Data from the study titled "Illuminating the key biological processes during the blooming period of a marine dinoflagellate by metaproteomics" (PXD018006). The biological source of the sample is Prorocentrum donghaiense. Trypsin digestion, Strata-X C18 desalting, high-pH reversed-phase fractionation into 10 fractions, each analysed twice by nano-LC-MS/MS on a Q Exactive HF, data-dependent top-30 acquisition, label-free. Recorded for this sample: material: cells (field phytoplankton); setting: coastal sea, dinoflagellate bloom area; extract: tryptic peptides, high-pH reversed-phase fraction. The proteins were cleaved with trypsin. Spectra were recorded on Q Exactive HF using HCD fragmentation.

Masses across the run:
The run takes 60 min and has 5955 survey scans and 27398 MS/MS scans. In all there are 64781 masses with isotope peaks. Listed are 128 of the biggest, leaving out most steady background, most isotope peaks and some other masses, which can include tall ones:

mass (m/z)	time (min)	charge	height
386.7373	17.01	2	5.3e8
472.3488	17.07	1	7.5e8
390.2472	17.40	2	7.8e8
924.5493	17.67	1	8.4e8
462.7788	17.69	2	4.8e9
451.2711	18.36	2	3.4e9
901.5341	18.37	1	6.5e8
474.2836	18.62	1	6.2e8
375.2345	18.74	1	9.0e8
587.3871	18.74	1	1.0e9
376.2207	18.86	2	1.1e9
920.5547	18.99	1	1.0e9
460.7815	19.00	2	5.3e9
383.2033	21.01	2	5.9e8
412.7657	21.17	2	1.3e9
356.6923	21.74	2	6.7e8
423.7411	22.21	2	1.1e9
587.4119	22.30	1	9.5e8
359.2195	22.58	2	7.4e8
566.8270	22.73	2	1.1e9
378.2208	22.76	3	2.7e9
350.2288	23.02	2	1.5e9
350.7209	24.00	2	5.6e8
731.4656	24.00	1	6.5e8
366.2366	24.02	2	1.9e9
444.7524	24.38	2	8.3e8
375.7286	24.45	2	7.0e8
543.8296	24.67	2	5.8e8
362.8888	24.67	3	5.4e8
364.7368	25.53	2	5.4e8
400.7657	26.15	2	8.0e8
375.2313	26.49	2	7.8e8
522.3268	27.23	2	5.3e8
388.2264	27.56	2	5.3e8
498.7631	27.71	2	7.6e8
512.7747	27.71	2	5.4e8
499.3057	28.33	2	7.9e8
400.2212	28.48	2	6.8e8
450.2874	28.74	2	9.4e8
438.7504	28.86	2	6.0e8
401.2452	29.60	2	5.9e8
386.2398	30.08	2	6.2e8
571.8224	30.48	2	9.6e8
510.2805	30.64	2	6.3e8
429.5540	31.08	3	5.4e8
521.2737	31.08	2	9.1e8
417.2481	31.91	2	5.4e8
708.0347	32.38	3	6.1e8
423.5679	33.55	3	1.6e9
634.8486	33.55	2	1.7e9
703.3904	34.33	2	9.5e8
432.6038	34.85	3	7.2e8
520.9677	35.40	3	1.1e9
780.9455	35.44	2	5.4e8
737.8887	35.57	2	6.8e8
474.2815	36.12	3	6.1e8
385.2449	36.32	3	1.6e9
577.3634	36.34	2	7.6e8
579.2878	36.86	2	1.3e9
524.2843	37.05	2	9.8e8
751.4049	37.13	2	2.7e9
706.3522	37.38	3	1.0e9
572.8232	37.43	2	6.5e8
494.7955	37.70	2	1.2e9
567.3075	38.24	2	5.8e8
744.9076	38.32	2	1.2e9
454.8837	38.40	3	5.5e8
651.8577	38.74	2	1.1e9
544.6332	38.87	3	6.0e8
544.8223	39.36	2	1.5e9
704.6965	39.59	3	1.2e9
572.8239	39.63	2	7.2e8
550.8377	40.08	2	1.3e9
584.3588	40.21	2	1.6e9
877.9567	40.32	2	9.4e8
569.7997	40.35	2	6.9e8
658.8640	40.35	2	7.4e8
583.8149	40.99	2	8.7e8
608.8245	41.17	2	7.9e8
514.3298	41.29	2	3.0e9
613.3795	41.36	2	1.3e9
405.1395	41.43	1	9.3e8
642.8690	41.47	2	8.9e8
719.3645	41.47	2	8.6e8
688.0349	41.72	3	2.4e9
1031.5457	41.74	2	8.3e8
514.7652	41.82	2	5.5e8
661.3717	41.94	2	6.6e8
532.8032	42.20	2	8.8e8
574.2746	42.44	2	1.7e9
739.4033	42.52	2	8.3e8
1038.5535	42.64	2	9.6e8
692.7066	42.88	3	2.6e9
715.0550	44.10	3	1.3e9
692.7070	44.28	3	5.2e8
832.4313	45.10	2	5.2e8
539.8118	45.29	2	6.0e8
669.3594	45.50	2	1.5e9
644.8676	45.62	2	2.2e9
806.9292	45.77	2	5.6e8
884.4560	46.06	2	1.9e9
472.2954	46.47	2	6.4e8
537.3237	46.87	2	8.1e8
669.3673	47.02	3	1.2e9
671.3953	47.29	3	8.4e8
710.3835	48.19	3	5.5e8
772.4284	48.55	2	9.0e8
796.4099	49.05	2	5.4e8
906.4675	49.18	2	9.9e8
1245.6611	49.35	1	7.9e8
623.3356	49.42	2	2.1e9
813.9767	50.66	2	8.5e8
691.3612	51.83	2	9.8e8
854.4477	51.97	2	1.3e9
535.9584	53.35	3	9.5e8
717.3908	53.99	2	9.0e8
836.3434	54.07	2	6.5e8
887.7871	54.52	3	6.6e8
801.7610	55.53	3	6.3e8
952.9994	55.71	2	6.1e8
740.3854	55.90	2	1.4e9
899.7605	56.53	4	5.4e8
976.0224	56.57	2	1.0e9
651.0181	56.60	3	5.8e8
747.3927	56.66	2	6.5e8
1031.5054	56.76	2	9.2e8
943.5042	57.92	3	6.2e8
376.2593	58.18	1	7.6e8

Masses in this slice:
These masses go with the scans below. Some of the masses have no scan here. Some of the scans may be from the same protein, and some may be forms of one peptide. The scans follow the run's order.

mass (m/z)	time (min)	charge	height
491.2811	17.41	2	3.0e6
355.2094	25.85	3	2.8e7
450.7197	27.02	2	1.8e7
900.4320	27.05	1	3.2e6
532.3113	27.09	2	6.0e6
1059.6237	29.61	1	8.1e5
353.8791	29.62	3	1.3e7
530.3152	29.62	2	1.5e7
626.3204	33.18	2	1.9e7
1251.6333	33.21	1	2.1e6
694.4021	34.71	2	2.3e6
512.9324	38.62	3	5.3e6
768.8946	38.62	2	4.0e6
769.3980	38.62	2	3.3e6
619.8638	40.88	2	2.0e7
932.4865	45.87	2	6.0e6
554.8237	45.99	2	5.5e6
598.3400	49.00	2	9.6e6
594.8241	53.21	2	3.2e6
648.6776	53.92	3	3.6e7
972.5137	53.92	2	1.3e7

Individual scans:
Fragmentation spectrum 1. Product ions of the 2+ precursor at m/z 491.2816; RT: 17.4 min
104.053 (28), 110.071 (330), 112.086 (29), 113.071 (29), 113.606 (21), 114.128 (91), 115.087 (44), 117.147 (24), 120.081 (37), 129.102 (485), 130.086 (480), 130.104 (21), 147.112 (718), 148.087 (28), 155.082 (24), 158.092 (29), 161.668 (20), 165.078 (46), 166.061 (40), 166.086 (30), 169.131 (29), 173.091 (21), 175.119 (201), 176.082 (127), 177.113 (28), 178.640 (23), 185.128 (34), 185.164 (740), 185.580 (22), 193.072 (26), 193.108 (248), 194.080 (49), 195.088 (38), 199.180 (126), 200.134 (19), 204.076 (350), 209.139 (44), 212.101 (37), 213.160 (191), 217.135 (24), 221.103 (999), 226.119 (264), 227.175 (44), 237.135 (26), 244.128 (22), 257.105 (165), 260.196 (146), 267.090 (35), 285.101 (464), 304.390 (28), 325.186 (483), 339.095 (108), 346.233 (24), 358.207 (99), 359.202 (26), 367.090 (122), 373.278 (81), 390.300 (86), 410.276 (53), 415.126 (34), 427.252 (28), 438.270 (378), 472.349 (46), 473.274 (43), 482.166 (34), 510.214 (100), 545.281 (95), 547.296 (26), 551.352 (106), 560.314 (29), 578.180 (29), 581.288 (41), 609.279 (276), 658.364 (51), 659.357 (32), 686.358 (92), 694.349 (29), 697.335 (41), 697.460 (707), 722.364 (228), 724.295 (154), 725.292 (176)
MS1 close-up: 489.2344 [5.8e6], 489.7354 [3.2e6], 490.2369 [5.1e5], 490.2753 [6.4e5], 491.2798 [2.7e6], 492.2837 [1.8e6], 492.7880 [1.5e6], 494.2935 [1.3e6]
Fragment matches:
y1: 147.112
y2: 260.196
y3: 373.278
y4: 472.349
y6: 697.460
b2: 285.101
b4: 510.214
b5: 609.279
b6: 722.364
y1-H2O: 129.102
y1-NH3: 130.086
b2-CH4SO: 221.103
b2-H2O: 267.090
b5-CH4SO: 545.281
b6-CH4SO: 658.364
a2: 257.105
a5: 581.288
PQV internal: 325.186
PQVI internal: 438.270
PQVII internal: 551.352
imm(M): 104.053
imm(H): 110.071
y1-H2O isotope: 130.104
Matches: {"M[Oxidation]HPQVIIK": "98%"}
From: CCT-beta (PCOR1329_LOCUS18921, A0ABN9RBZ9, Prorocentrum cordatum)

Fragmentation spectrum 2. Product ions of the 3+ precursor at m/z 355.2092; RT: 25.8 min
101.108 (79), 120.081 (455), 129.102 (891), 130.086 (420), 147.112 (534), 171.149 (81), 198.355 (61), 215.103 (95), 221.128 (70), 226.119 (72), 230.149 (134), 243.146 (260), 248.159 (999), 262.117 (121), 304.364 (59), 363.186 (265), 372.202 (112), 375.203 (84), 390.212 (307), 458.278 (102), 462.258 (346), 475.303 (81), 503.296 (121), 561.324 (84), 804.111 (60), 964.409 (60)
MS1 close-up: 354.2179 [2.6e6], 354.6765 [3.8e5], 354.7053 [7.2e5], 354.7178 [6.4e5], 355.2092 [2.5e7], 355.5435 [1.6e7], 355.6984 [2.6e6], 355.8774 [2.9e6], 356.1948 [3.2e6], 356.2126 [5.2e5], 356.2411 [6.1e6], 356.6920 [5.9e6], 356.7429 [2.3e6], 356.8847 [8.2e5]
Fragment matches: none
Matches: unknown

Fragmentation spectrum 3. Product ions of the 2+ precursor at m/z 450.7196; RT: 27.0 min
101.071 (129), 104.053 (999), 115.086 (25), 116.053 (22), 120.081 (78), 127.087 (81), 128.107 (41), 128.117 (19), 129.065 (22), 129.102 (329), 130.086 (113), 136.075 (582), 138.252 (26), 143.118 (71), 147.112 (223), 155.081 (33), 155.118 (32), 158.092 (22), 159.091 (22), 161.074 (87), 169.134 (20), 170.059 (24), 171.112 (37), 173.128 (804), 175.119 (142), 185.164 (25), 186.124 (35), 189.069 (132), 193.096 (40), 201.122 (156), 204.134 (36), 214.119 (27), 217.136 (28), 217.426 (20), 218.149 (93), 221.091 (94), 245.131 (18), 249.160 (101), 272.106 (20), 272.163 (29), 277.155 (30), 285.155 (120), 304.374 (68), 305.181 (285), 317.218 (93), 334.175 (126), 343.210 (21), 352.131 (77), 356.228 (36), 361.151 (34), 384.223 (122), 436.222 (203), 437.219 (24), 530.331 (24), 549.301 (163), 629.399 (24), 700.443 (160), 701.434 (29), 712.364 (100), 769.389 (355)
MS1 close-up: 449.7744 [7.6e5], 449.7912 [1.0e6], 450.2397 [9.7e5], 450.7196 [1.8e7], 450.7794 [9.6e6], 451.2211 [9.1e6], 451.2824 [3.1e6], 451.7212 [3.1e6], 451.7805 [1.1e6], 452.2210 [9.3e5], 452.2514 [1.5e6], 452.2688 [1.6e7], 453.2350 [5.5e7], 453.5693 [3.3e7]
Fragment matches:
y1: 147.112
y2: 218.149
y3: 305.181
y4: 436.222
y5: 549.301
y6: 712.364
y7: 769.389
b2: 189.069
b3: 352.131
y1-H2O: 129.102
y1-NH3: 130.086
y2-NH3: 201.122
a2: 161.074
GY-CO internal: 193.096
LM-CO internal: 217.136
GY internal: 221.091
LM internal: 245.131
YL-CO internal: 249.160
YL internal: 277.155
GYL internal: 334.175
imm(M): 104.053
imm(Y): 136.075
Matches: {"MGYLMSAK": "99%"}
From: histidinol-phosphate transaminase (PCOR1329_LOCUS10784, A0ABN9QG61, Prorocentrum cordatum)

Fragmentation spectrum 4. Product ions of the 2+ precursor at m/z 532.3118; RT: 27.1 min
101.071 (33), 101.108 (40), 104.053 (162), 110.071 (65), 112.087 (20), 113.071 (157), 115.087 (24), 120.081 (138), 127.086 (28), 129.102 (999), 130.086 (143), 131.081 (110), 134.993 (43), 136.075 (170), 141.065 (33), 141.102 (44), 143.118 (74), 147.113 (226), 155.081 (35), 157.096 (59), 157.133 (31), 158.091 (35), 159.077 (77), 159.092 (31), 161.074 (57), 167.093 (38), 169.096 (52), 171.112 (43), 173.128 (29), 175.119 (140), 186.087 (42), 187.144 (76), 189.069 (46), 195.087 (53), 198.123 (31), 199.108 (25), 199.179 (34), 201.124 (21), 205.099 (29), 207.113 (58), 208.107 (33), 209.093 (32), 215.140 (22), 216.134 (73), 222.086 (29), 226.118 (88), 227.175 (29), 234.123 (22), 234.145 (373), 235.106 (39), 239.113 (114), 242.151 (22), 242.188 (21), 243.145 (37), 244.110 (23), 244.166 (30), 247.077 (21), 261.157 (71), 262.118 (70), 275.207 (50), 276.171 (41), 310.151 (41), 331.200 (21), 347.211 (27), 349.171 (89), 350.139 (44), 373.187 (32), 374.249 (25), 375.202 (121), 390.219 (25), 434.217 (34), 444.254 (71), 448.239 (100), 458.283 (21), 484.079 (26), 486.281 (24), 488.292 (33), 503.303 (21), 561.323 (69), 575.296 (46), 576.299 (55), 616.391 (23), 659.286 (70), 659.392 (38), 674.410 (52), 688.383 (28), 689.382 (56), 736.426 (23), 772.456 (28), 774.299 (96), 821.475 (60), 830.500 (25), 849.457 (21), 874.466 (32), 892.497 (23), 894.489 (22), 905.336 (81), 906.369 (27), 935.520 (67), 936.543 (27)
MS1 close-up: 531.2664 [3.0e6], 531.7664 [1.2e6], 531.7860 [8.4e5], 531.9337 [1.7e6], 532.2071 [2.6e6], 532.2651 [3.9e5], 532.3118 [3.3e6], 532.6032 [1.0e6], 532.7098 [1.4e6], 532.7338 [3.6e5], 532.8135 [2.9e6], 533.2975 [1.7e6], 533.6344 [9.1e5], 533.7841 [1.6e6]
Fragment matches: none
Matches: no confident match

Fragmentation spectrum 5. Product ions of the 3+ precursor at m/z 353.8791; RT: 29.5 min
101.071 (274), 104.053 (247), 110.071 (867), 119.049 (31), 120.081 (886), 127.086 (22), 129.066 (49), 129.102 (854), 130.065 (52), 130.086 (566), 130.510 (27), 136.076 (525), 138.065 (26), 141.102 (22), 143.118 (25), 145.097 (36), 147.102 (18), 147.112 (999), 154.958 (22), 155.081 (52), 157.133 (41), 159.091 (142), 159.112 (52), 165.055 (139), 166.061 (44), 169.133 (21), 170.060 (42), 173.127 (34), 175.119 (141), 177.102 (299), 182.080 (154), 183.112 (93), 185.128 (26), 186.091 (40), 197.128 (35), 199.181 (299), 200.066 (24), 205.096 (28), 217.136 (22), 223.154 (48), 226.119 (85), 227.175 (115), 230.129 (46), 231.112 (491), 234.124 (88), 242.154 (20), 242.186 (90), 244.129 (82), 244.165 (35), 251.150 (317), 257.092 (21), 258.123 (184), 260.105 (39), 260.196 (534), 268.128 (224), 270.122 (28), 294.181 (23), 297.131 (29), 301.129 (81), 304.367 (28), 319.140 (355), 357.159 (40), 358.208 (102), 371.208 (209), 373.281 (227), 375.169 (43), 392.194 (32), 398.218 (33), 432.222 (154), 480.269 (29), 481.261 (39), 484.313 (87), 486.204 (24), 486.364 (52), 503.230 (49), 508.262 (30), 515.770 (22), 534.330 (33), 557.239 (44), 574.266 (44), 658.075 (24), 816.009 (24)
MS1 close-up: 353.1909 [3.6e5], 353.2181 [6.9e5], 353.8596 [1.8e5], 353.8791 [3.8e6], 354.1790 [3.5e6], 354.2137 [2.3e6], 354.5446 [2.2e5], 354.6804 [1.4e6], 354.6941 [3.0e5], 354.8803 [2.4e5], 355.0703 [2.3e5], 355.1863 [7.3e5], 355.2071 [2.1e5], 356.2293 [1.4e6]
Fragment matches:
y1: 147.112
y2: 260.196
y3: 373.281
y4: 486.364
b2: 244.129
b3: 375.169
b4: 503.230
b5: 574.266
y1-H2O: 129.102
y1-NH3: 130.086
y2-H2O: 242.186
b2-H2O: 226.119
b3-H2O: 357.159
b4-NH3: 486.204
b5-NH3: 557.239
imm(Q): 101.071
imm(M): 104.053
Matches: {"DKMQALILK": "99%"}
From: SPRY domain-containing protein (PCOR1329_LOCUS81322, A0ABN9XZY9, Prorocentrum cordatum)

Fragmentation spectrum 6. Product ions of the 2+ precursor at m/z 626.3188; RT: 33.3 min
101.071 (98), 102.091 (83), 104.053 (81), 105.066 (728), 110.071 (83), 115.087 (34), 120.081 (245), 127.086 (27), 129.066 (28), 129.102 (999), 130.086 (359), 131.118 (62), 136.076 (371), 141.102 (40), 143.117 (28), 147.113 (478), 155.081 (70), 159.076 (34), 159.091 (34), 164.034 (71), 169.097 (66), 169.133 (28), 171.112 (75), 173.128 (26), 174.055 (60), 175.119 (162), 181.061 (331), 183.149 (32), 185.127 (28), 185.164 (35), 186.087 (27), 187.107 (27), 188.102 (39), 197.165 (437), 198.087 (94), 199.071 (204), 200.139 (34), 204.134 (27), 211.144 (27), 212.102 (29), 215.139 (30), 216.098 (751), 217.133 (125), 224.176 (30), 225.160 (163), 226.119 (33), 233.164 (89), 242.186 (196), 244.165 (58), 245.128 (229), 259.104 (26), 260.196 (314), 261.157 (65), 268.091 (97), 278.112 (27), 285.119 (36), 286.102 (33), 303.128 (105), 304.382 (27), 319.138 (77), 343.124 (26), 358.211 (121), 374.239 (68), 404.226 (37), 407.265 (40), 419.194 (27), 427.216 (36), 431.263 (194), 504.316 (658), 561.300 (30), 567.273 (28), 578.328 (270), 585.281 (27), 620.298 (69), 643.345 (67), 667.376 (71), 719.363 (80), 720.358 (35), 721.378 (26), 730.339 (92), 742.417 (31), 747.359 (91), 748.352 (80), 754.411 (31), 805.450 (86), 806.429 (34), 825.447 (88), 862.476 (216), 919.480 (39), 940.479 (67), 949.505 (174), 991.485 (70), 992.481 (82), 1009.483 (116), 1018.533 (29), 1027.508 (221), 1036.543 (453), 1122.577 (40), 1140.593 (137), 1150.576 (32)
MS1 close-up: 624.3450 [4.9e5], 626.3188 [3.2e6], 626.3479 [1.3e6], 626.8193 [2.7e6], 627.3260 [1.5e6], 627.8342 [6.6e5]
Fragment matches:
y1: 147.113
y2: 260.196
y3: 374.239
y4: 431.263
y5: 578.328
y8: 805.450
y9: 862.476
y10: 949.505
y11: 1036.543
b2: 216.098
b3: 303.128
y1-H2O: 129.102
y1-NH3: 130.086
y2-H2O: 242.186
y5-NH3: 561.300
y11-H2O: 1018.533
b2-H2O: 198.087
b2-NH3: 199.071
b3-H2O: 285.119
b3-NH3: 286.102
a2: 188.102
SGGG internal: 259.104
FGN internal: 319.138
imm(Q): 101.071
imm(F): 120.081
Matches: {"SQSSGGGIFGNIK": "99%"}
From: Uncharacterized protein (PCOR1329_LOCUS21066, A0ABN9RJE0, Prorocentrum cordatum)

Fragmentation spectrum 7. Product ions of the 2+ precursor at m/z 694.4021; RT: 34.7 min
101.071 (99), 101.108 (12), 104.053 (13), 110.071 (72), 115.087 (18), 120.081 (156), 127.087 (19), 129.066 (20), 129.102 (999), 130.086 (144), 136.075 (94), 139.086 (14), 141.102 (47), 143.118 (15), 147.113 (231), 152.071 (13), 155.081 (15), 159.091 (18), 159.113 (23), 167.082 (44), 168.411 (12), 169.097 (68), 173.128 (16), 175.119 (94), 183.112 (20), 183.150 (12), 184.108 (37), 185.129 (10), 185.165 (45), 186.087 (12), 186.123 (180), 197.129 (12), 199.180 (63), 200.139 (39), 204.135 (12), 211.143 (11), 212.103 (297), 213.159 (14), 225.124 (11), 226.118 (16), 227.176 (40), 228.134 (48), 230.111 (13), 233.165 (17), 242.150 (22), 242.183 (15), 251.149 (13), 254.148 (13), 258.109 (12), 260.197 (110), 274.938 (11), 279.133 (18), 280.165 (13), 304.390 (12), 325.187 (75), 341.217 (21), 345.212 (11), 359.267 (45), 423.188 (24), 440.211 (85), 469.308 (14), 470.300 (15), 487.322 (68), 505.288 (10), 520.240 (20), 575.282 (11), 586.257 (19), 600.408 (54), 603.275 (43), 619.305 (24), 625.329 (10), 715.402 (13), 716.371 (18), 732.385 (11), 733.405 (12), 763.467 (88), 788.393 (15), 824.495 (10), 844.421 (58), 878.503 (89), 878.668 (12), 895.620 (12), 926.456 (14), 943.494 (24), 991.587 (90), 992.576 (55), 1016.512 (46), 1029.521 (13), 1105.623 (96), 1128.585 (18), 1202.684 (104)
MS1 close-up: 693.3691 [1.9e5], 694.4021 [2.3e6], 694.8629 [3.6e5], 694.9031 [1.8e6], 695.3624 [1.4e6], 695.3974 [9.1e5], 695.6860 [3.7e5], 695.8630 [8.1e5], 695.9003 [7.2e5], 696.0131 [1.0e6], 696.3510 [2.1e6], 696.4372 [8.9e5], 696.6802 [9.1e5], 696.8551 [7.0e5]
Fragment matches:
y1: 147.113
y2: 260.197
y3: 359.267
y4: 487.322
y5: 600.408
y6: 763.467
y7: 878.503
y8: 991.587
y9: 1105.623
y10: 1202.684
b2: 186.123
b6: 625.329
b7: 788.393
y1-H2O: 129.102
y1-NH3: 130.086
y4-NH3: 470.300
b2-NH3: 169.097
PNL internal: 325.187
IQV internal: 341.217
PNLD internal: 440.211
DYIQ internal: 520.240
PNLDY internal: 603.275
imm(Q): 101.071
imm(K): 101.108
imm(Y): 136.075
Matches: {"GKPNLDYIQVIK": "99%"}
From: CCT-beta (PCOR1329_LOCUS18921, A0ABN9RBZ9, Prorocentrum cordatum)

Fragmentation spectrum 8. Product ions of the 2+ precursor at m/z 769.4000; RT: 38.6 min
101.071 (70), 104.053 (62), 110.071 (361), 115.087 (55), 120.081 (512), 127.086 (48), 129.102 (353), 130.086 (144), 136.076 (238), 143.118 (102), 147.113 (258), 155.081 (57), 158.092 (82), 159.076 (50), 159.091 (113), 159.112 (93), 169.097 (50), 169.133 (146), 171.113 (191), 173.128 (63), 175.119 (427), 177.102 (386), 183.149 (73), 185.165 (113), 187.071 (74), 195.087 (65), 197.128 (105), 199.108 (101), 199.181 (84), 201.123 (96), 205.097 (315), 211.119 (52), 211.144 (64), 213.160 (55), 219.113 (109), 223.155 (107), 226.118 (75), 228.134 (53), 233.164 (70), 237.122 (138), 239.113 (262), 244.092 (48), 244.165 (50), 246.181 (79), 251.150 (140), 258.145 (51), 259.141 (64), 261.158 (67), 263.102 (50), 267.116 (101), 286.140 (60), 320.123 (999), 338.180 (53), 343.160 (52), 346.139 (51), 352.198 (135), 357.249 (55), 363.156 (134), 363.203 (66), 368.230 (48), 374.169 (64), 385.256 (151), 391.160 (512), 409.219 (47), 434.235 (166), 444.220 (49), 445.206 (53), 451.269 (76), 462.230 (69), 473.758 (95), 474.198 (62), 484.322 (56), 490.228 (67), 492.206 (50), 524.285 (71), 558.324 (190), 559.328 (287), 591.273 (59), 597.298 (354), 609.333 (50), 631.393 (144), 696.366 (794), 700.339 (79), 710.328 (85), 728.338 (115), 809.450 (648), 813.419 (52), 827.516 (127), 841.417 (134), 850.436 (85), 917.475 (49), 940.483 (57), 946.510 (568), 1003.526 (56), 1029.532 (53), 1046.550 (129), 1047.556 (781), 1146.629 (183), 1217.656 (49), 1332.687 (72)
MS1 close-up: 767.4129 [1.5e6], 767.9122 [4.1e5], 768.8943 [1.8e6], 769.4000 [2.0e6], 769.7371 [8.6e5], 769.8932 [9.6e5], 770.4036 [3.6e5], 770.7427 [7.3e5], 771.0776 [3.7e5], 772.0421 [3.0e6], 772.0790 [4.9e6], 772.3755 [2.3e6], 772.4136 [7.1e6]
Fragment matches:
y1: 175.119
y4: 434.235
y5: 597.298
y6: 696.366
y7: 809.450
y8: 946.510
y8^2: 473.758
y9: 1047.556
y9^2: 524.285
y10: 1146.629
y11: 1217.656
y11^2: 609.333
y12: 1332.687
b2: 205.097
b3: 320.123
b4: 391.160
b5: 490.228
b6: 591.273
b7: 728.338
b8: 841.417
b9: 940.483
y1-NH3: 158.092
y2-NH3: 259.141
b7-H2O: 710.328
a2: 177.102
a7: 700.339
a8: 813.419
AV-CO internal: 143.118
AS internal: 159.076
AV internal: 171.113
VT-CO internal: 173.128
IV-CO internal: 185.165
DA internal: 187.071
VT internal: 201.123
TH-CO internal: 211.119
IV internal: 213.160
HI-CO internal: 223.155
TH internal: 239.113
HI internal: 251.150
FD internal: 263.102
DAV internal: 286.140
VTH internal: 338.180
THI internal: 352.198
AVTH internal: 409.219
imm(H): 110.071
imm(F): 120.081
imm(Y): 136.076
Matches: {"GFDAVTHIVYASTR with an M+1 precursor": "99%"}
From: Amidohydrolase-related domain-containing protein (PCOR1329_LOCUS24156, A0ABN9RXZ3, Prorocentrum cordatum)

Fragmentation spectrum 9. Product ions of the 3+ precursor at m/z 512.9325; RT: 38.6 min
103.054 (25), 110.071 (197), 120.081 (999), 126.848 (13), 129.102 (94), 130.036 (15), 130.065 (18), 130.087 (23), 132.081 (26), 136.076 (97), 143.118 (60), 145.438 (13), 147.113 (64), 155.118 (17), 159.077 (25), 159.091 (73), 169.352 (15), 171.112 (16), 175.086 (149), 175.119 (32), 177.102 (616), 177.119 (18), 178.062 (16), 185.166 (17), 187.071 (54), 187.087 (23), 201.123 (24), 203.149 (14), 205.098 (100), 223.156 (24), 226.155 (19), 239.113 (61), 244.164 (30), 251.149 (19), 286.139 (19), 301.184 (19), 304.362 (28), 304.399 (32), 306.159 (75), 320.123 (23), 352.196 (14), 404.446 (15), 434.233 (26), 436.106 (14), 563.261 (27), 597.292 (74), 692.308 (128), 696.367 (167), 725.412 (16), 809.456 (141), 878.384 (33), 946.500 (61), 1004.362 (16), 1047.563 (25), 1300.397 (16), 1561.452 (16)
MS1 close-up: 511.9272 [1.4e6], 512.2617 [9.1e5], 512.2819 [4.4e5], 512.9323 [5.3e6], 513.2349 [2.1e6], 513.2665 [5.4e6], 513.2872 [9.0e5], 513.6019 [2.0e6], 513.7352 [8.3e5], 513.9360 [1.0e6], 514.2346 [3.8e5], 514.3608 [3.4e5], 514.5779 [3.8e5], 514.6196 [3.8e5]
Fragment matches:
y1: 175.119
y4: 434.233
y5: 597.292
y6: 696.367
y7: 809.456
y8: 946.500
y9: 1047.563
b2: 205.098
b3: 320.123
b2-H2O: 187.087
a2: 177.102
AV-CO internal: 143.118
AS internal: 159.077
AV internal: 171.112
DA internal: 187.071
VT internal: 201.123
HI-CO internal: 223.156
TH internal: 239.113
HI internal: 251.149
DAV internal: 286.139
THI internal: 352.196
imm(H): 110.071
imm(F): 120.081
imm(Y): 136.076
Matches: {"GFDAVTHIVYASTR": "99%"}
From: Amidohydrolase-related domain-containing protein (PCOR1329_LOCUS24156, A0ABN9RXZ3, Prorocentrum cordatum)

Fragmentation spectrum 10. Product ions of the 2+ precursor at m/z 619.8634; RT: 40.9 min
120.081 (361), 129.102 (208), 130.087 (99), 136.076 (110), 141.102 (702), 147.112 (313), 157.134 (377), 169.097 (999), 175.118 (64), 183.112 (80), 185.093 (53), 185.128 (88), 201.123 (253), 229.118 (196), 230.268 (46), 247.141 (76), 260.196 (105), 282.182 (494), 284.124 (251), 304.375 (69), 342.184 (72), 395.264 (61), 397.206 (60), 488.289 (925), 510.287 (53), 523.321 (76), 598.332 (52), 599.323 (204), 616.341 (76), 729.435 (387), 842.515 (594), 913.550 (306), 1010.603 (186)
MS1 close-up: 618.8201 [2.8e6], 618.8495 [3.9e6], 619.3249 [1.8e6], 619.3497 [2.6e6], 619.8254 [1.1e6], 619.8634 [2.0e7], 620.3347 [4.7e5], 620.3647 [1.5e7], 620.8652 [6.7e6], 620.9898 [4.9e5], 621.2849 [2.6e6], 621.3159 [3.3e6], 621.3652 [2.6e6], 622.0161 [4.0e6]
Fragment matches:
y1: 147.112
y2: 260.196
y4: 488.289
y5: 616.341
y6: 729.435
y7: 842.515
y8: 913.550
y9: 1010.603
b2: 229.118
b4: 397.206
b5: 510.287
y1-H2O: 129.102
y1-NH3: 130.087
y5-NH3: 599.323
a2: 201.123
PA-CO internal: 141.102
AL-CO internal: 157.134
PA internal: 169.097
AL internal: 185.128
PAL internal: 282.182
DPA internal: 284.124
PML internal: 342.184
PALL internal: 395.264
PALLQ internal: 523.321
Matches: {"IDPALLQPMLK": "99%"}
From: RNA helicase (PCOR1329_LOCUS23537, A0ABN9RTA6, Prorocentrum cordatum)

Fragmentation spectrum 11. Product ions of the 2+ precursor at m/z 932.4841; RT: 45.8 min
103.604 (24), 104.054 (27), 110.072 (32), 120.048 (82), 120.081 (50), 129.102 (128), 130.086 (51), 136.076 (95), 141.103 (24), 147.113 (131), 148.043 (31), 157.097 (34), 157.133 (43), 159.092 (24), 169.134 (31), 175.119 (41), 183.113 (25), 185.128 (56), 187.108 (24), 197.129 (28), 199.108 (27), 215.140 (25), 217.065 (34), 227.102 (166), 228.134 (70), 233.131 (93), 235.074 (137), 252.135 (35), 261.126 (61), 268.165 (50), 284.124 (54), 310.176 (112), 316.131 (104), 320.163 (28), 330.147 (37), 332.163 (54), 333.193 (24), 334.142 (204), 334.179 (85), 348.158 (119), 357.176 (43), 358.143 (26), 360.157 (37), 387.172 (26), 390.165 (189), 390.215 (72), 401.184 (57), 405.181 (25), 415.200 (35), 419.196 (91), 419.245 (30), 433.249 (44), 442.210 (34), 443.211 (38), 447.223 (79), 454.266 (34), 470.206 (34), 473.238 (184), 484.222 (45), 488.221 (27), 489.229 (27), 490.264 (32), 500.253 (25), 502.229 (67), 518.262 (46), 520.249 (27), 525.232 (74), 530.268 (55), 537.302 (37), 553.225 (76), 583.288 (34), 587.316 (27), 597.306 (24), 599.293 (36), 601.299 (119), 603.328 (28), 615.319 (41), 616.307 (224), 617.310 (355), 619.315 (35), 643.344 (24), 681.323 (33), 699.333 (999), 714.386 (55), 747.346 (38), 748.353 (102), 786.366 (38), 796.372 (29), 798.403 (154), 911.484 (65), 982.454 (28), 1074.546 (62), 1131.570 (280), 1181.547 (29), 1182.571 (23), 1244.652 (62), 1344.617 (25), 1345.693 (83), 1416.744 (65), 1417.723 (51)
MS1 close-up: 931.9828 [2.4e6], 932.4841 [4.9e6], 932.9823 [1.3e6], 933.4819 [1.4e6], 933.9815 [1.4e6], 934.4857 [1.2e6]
Fragment matches:
y1: 147.113
y2: 310.176
y3: 473.238
y5: 699.333
y6: 798.403
y7: 911.484
y8: 1074.546
y9: 1131.570
y10: 1244.652
y11: 1345.693
y12: 1416.744
b2: 187.108
b3: 334.142
b4: 447.223
b5: 518.262
b6: 619.315
y1-H2O: 129.102
y1-NH3: 130.086
y5-H2O: 681.323
b3-H2O: 316.131
b5-CH4SO: 454.266
b5-H2O: 500.253
b6-H2O: 601.299
b7-H2O: 714.386
LA-CO internal: 157.133
VP-CO internal: 169.134
LA internal: 185.128
VP internal: 197.129
PE-CO internal: 199.108
TI internal: 215.140
SM[Oxidation]-H2O internal: 217.065
PE internal: 227.102
M[Oxidation]L-CO internal: 233.131
SM[Oxidation] internal: 235.074
M[Oxidation]L internal: 261.126
SM[Oxidation]L-H2O internal: 330.147
M[Oxidation]LA internal: 332.163
SM[Oxidation]L internal: 348.158
PEY internal: 390.165
SM[Oxidation]LA internal: 419.196
PEYY internal: 553.225
imm(M): 104.054
imm(Y): 136.076
Matches: {"VSM[Oxidation]LATIGYIVPEYYK with an M+1 precursor": "99%"}
From: Uncharacterized protein (PCOR1329_LOCUS7763, A0ABN9Q3V9, Prorocentrum cordatum)

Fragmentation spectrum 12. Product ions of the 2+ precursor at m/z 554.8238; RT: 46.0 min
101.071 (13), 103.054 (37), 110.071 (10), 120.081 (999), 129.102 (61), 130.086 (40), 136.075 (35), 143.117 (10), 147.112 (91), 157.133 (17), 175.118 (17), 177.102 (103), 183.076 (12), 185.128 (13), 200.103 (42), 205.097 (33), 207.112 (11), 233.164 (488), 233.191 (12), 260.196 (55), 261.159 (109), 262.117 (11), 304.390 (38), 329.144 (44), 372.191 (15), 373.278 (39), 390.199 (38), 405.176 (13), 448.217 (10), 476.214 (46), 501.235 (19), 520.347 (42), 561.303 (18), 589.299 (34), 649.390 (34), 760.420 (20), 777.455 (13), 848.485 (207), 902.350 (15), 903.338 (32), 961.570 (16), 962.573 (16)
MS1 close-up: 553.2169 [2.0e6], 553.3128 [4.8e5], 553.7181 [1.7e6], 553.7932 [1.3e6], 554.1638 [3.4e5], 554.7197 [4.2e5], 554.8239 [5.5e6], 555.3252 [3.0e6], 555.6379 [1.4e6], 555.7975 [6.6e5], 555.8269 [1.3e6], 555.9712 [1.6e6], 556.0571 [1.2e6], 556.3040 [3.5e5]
Fragment matches:
y1: 147.112
y2: 260.196
y3: 373.278
y4: 520.347
y5: 649.390
y6: 777.455
y7: 848.485
y8: 961.570
b2: 261.159
b5: 589.299
y1-H2O: 129.102
y1-NH3: 130.086
y6-NH3: 760.420
a2: 233.164
a5: 561.303
LA-CO internal: 157.133
LA internal: 185.128
AQ internal: 200.103
AQE internal: 329.144
EFL-H2O internal: 372.191
EFL internal: 390.199
QEF internal: 405.176
AQEF internal: 476.214
imm(Q): 101.071
imm(F): 120.081
y8 isotope: 962.573
Matches: {"FLAQEFLLK": "99%"}
From: Uncharacterized protein (PCOR1329_LOCUS52153, A0ABN9UY06, Prorocentrum cordatum)

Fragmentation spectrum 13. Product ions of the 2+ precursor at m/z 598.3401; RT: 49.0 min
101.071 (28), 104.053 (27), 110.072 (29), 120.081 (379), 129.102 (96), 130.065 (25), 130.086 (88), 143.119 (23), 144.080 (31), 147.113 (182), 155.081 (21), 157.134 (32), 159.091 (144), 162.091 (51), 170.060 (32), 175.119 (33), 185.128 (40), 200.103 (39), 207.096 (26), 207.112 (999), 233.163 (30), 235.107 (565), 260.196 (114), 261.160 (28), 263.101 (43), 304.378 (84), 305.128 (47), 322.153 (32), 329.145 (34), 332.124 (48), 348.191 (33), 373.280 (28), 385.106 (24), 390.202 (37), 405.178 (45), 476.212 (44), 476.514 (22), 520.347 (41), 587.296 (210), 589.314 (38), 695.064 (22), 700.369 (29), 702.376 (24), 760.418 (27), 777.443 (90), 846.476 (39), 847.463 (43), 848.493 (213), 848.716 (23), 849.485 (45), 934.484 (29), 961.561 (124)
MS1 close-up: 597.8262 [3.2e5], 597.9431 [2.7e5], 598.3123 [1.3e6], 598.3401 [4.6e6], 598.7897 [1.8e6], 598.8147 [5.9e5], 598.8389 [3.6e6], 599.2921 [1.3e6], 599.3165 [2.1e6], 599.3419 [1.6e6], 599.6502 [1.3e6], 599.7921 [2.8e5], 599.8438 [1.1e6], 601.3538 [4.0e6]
Against scan 12, this peptide measures about 87.03 Da heavier. The peaks in common include that scan's y1, y2, y3, y4, y6, y7 and y8. Shifted by that mass: scan 12's b2 to 348.191 (b3 here).
Fragment matches:
y1: 147.113
y2: 260.196
y3: 373.280
y4: 520.347
y6: 777.443
y7: 848.493
y8: 961.561
b2: 235.107
b3: 348.191
y1-H2O: 129.102
y1-NH3: 130.086
y6-NH3: 760.418
a2: 207.112
LA-CO internal: 157.134
LA internal: 185.128
AQ internal: 200.103
FL-CO internal: 233.163
FL internal: 261.160
AQE internal: 329.145
EFL internal: 390.202
QEF internal: 405.178
AQEF internal: 476.212
imm(Q): 101.071
imm(F): 120.081
Matches: {"SFLAQEFLLK": "99%"}
From: Uncharacterized protein (PCOR1329_LOCUS52153, A0ABN9UY06, Prorocentrum cordatum)

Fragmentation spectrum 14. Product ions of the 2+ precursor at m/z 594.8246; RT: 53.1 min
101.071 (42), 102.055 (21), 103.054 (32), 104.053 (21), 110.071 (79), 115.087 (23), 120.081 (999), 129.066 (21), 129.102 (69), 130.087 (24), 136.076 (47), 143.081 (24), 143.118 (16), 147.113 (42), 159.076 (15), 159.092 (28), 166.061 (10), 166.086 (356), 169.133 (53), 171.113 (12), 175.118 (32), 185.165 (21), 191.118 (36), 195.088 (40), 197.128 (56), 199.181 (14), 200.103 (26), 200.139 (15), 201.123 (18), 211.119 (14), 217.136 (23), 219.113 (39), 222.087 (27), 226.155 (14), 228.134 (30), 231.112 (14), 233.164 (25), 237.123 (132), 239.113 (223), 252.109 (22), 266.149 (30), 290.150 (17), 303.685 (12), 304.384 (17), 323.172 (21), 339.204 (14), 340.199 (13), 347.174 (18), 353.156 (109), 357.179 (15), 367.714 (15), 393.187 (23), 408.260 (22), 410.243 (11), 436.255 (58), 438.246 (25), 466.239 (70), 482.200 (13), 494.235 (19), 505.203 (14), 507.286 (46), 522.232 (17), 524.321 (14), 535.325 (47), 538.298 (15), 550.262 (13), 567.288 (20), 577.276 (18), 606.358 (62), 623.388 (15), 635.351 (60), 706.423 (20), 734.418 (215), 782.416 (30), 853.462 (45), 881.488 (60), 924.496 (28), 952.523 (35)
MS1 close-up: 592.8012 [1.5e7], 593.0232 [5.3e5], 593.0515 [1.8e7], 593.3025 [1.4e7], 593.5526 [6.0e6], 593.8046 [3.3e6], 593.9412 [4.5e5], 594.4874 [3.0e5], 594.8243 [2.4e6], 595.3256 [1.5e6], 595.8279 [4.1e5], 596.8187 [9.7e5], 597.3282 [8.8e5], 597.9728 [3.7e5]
Fragment matches:
y1: 166.086
y2: 237.123
b2: 197.128
b6: 535.325
b7: 606.358
b8: 734.418
b9: 881.488
b10: 952.523
y2-H2O: 219.113
y3-H2O: 290.150
a2: 169.133
a8: 706.423
AA-CO internal: 115.087
AG internal: 129.066
AA internal: 143.081
GL-CO internal: 143.118
GL internal: 171.113
AQ internal: 200.103
PPA internal: 266.149
PPAG internal: 323.172
PAGL internal: 339.204
PPAGL internal: 436.255
PAGLAQ internal: 538.298
imm(Q): 101.071
imm(F): 120.081
Matches: {"VPPAGLAQFAAF": "99%"}
From: Uncharacterized protein (PCOR1329_LOCUS7763, A0ABN9Q3V9, Prorocentrum cordatum)

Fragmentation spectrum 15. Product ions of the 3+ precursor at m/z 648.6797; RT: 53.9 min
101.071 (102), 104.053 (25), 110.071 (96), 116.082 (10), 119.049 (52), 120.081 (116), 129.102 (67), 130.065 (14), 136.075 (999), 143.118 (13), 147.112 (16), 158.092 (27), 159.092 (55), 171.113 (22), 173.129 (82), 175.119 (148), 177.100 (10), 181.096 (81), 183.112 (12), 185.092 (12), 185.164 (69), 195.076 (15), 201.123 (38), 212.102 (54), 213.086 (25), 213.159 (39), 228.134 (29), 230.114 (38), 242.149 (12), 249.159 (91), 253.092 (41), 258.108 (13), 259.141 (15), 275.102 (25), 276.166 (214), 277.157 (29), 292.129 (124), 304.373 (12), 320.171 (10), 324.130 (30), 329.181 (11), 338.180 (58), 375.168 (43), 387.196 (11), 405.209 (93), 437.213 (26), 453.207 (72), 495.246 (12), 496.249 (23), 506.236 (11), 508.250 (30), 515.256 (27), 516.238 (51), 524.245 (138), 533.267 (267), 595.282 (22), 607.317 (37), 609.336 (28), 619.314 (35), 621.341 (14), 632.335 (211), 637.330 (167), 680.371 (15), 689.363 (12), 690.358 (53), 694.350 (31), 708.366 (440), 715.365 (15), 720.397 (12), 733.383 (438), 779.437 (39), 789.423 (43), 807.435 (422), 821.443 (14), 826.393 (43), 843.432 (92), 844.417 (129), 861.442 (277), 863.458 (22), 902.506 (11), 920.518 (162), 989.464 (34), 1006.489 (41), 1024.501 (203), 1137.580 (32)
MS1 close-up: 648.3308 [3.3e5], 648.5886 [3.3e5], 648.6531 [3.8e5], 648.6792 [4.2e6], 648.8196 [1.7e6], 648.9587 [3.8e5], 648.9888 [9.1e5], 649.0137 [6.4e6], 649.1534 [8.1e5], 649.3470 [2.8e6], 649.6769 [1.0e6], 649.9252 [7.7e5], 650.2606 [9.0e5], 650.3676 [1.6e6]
Fragment matches:
y1: 175.119
y2: 276.166
y3: 405.209
y4: 533.267
y5: 632.335
y6: 733.383
y7: 861.442
y8: 1024.501
y9: 1137.580
b2: 201.123
b3: 338.180
b4: 453.207
b5: 524.245
b6: 637.330
b7: 708.366
b8: 807.435
b9: 920.518
y1-NH3: 158.092
y2-NH3: 259.141
y3-H2O: 387.196
y4-H2O: 515.256
y4-NH3: 516.238
y6-H2O: 715.365
y7-H2O: 843.432
y7-NH3: 844.417
y8-H2O: 1006.489
b2-H2O: 183.112
b3-H2O: 320.171
b5-H2O: 506.236
b6-H2O: 619.314
b7-H2O: 690.358
b8-H2O: 789.423
b9-H2O: 902.506
a2: 173.129
a5: 496.249
a6: 609.336
a7: 680.371
a8: 779.437
AV-CO internal: 143.118
AV internal: 171.113
VL-CO internal: 185.164
QT-H2O internal: 212.102
VL internal: 213.159
VQ internal: 228.134
QT internal: 230.114
HD internal: 253.092
QE internal: 258.108
YQ internal: 292.129
HDA internal: 324.130
QTV internal: 329.181
LHDA internal: 437.213
imm(Q): 101.071
imm(H): 110.071
imm(Y): 136.075
Matches: {"SLHDALAVLYQTVQETR": "99%"}
From: CCT-beta (PCOR1329_LOCUS18921, A0ABN9RBZ9, Prorocentrum cordatum)

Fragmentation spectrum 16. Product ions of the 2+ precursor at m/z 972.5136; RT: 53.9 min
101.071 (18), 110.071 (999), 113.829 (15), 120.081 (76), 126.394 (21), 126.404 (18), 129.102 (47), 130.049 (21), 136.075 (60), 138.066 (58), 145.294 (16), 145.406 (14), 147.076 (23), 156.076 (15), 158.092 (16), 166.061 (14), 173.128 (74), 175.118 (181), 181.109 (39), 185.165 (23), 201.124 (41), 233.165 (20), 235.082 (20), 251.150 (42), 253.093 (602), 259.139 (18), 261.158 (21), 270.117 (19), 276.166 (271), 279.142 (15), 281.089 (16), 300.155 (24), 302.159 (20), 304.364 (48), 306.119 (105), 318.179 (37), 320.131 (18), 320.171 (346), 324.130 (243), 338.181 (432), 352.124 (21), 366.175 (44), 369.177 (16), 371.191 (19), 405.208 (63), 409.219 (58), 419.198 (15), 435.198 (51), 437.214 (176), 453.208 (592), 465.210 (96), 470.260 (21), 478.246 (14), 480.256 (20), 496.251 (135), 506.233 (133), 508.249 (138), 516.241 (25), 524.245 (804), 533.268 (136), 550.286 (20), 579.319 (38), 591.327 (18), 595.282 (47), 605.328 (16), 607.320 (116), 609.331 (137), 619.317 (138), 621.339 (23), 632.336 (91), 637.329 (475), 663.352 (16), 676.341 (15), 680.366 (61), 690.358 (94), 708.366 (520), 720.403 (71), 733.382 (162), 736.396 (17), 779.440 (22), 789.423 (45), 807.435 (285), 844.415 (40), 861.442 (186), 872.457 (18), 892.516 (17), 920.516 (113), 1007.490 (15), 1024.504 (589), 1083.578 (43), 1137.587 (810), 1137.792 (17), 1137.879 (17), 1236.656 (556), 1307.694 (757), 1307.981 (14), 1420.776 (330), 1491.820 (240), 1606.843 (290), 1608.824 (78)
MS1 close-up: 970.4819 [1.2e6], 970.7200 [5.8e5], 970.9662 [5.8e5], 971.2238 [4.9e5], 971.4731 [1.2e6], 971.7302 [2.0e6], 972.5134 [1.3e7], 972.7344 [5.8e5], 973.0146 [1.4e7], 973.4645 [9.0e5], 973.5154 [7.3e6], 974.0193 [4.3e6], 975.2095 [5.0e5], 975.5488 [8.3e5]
Same neutral mass as scan 15, in a different charge state and at about the same time. Recurring here: scan 15's y2, y3, y4, y5, y6, y7, y8 and y9.
Fragment matches:
y1: 175.118
y2: 276.166
y3: 405.208
y4: 533.268
y5: 632.336
y6: 733.382
y7: 861.442
y8: 1024.504
y9: 1137.587
y10: 1236.656
y11: 1307.694
y12: 1420.776
y13: 1491.820
y14: 1606.843
y15^2: 872.457
b2: 201.124
b3: 338.181
b4: 453.208
b5: 524.245
b6: 637.329
b7: 708.366
b8: 807.435
b9: 920.516
b10: 1083.578
y1-NH3: 158.092
y2-NH3: 259.139
y4-NH3: 516.241
y7-NH3: 844.415
b3-H2O: 320.171
b4-H2O: 435.198
b5-H2O: 506.233
b6-H2O: 619.317
b7-H2O: 690.358
b8-H2O: 789.423
a2: 173.128
a5: 496.251
a6: 609.331
a7: 680.366
a8: 779.440
LH internal: 251.150
HD internal: 253.093
DAL internal: 300.155
HDA internal: 324.130
LHD internal: 366.175
DALA internal: 371.191
LHDA internal: 437.214
imm(Q): 101.071
imm(H): 110.071
imm(Y): 136.075
Matches: {"SLHDALAVLYQTVQETR": "99%"}
From: CCT-beta (PCOR1329_LOCUS18921, A0ABN9RBZ9, Prorocentrum cordatum)

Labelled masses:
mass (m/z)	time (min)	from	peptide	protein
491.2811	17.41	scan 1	M[Oxidation]HPQVIIK	CCT-beta (A0ABN9RBZ9)
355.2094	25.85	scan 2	unknown	-
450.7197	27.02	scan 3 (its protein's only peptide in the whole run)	MGYLMSAK	histidinol-phosphate transaminase (A0ABN9QG61) (rests on one peptide)
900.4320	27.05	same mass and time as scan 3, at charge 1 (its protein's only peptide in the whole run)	MGYLMSAK	histidinol-phosphate transaminase (A0ABN9QG61) (rests on one peptide)
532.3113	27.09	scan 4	unknown	-
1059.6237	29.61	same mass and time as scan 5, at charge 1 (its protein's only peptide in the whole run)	DKMQALILK	SPRY domain-containing protein (A0ABN9XZY9) (rests on one peptide)
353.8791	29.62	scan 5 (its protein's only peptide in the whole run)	DKMQALILK	SPRY domain-containing protein (A0ABN9XZY9) (rests on one peptide)
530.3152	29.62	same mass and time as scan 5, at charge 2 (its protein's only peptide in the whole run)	DKMQALILK	SPRY domain-containing protein (A0ABN9XZY9) (rests on one peptide)
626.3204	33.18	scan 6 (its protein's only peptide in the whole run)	SQSSGGGIFGNIK	Uncharacterized protein (A0ABN9RJE0) (rests on one peptide)
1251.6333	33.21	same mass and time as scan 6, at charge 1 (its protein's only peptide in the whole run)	SQSSGGGIFGNIK	Uncharacterized protein (A0ABN9RJE0) (rests on one peptide)
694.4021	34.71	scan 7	GKPNLDYIQVIK	CCT-beta (A0ABN9RBZ9)
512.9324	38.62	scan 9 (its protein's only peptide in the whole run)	GFDAVTHIVYASTR	Amidohydrolase-related domain-containing protein (A0ABN9RXZ3) (rests on one peptide)
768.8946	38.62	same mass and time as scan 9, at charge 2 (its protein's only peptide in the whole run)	GFDAVTHIVYASTR	Amidohydrolase-related domain-containing protein (A0ABN9RXZ3) (rests on one peptide)
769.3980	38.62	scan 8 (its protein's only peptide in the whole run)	GFDAVTHIVYASTR with an M+1 precursor	Amidohydrolase-related domain-containing protein (A0ABN9RXZ3) (rests on one peptide)
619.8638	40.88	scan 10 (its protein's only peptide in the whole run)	IDPALLQPMLK	RNA helicase (A0ABN9RTA6) (rests on one peptide)
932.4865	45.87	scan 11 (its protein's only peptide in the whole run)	VSM[Oxidation]LATIGYIVPEYYK with an M+1 precursor	Uncharacterized protein (A0ABN9Q3V9) (rests on one peptide)
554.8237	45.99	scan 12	FLAQEFLLK	Uncharacterized protein (A0ABN9UY06)
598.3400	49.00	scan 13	SFLAQEFLLK	Uncharacterized protein (A0ABN9UY06)
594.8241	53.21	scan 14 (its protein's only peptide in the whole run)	VPPAGLAQFAAF	Uncharacterized protein (A0ABN9Q3V9) (rests on one peptide)
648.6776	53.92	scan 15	SLHDALAVLYQTVQETR	CCT-beta (A0ABN9RBZ9)
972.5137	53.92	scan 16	SLHDALAVLYQTVQETR	CCT-beta (A0ABN9RBZ9)

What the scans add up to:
- Scans 1, 7, 15 and 16: 3 peptides of CCT-beta (PCOR1329_LOCUS18921, A0ABN9RBZ9, Prorocentrum cordatum). These scans cover residues 124-131, 195-206 and 392-408 of its 1361 residues.
- Scans 11 and 14: 2 peptides of Uncharacterized protein (PCOR1329_LOCUS7763, A0ABN9Q3V9, Prorocentrum cordatum). These scans cover residues 329-344 and 370-381 of its 470 residues.
- Scans 12 and 13: 2 peptides of Uncharacterized protein (PCOR1329_LOCUS52153, A0ABN9UY06, Prorocentrum cordatum). These scans cover residues 247-256 of its 257 residues.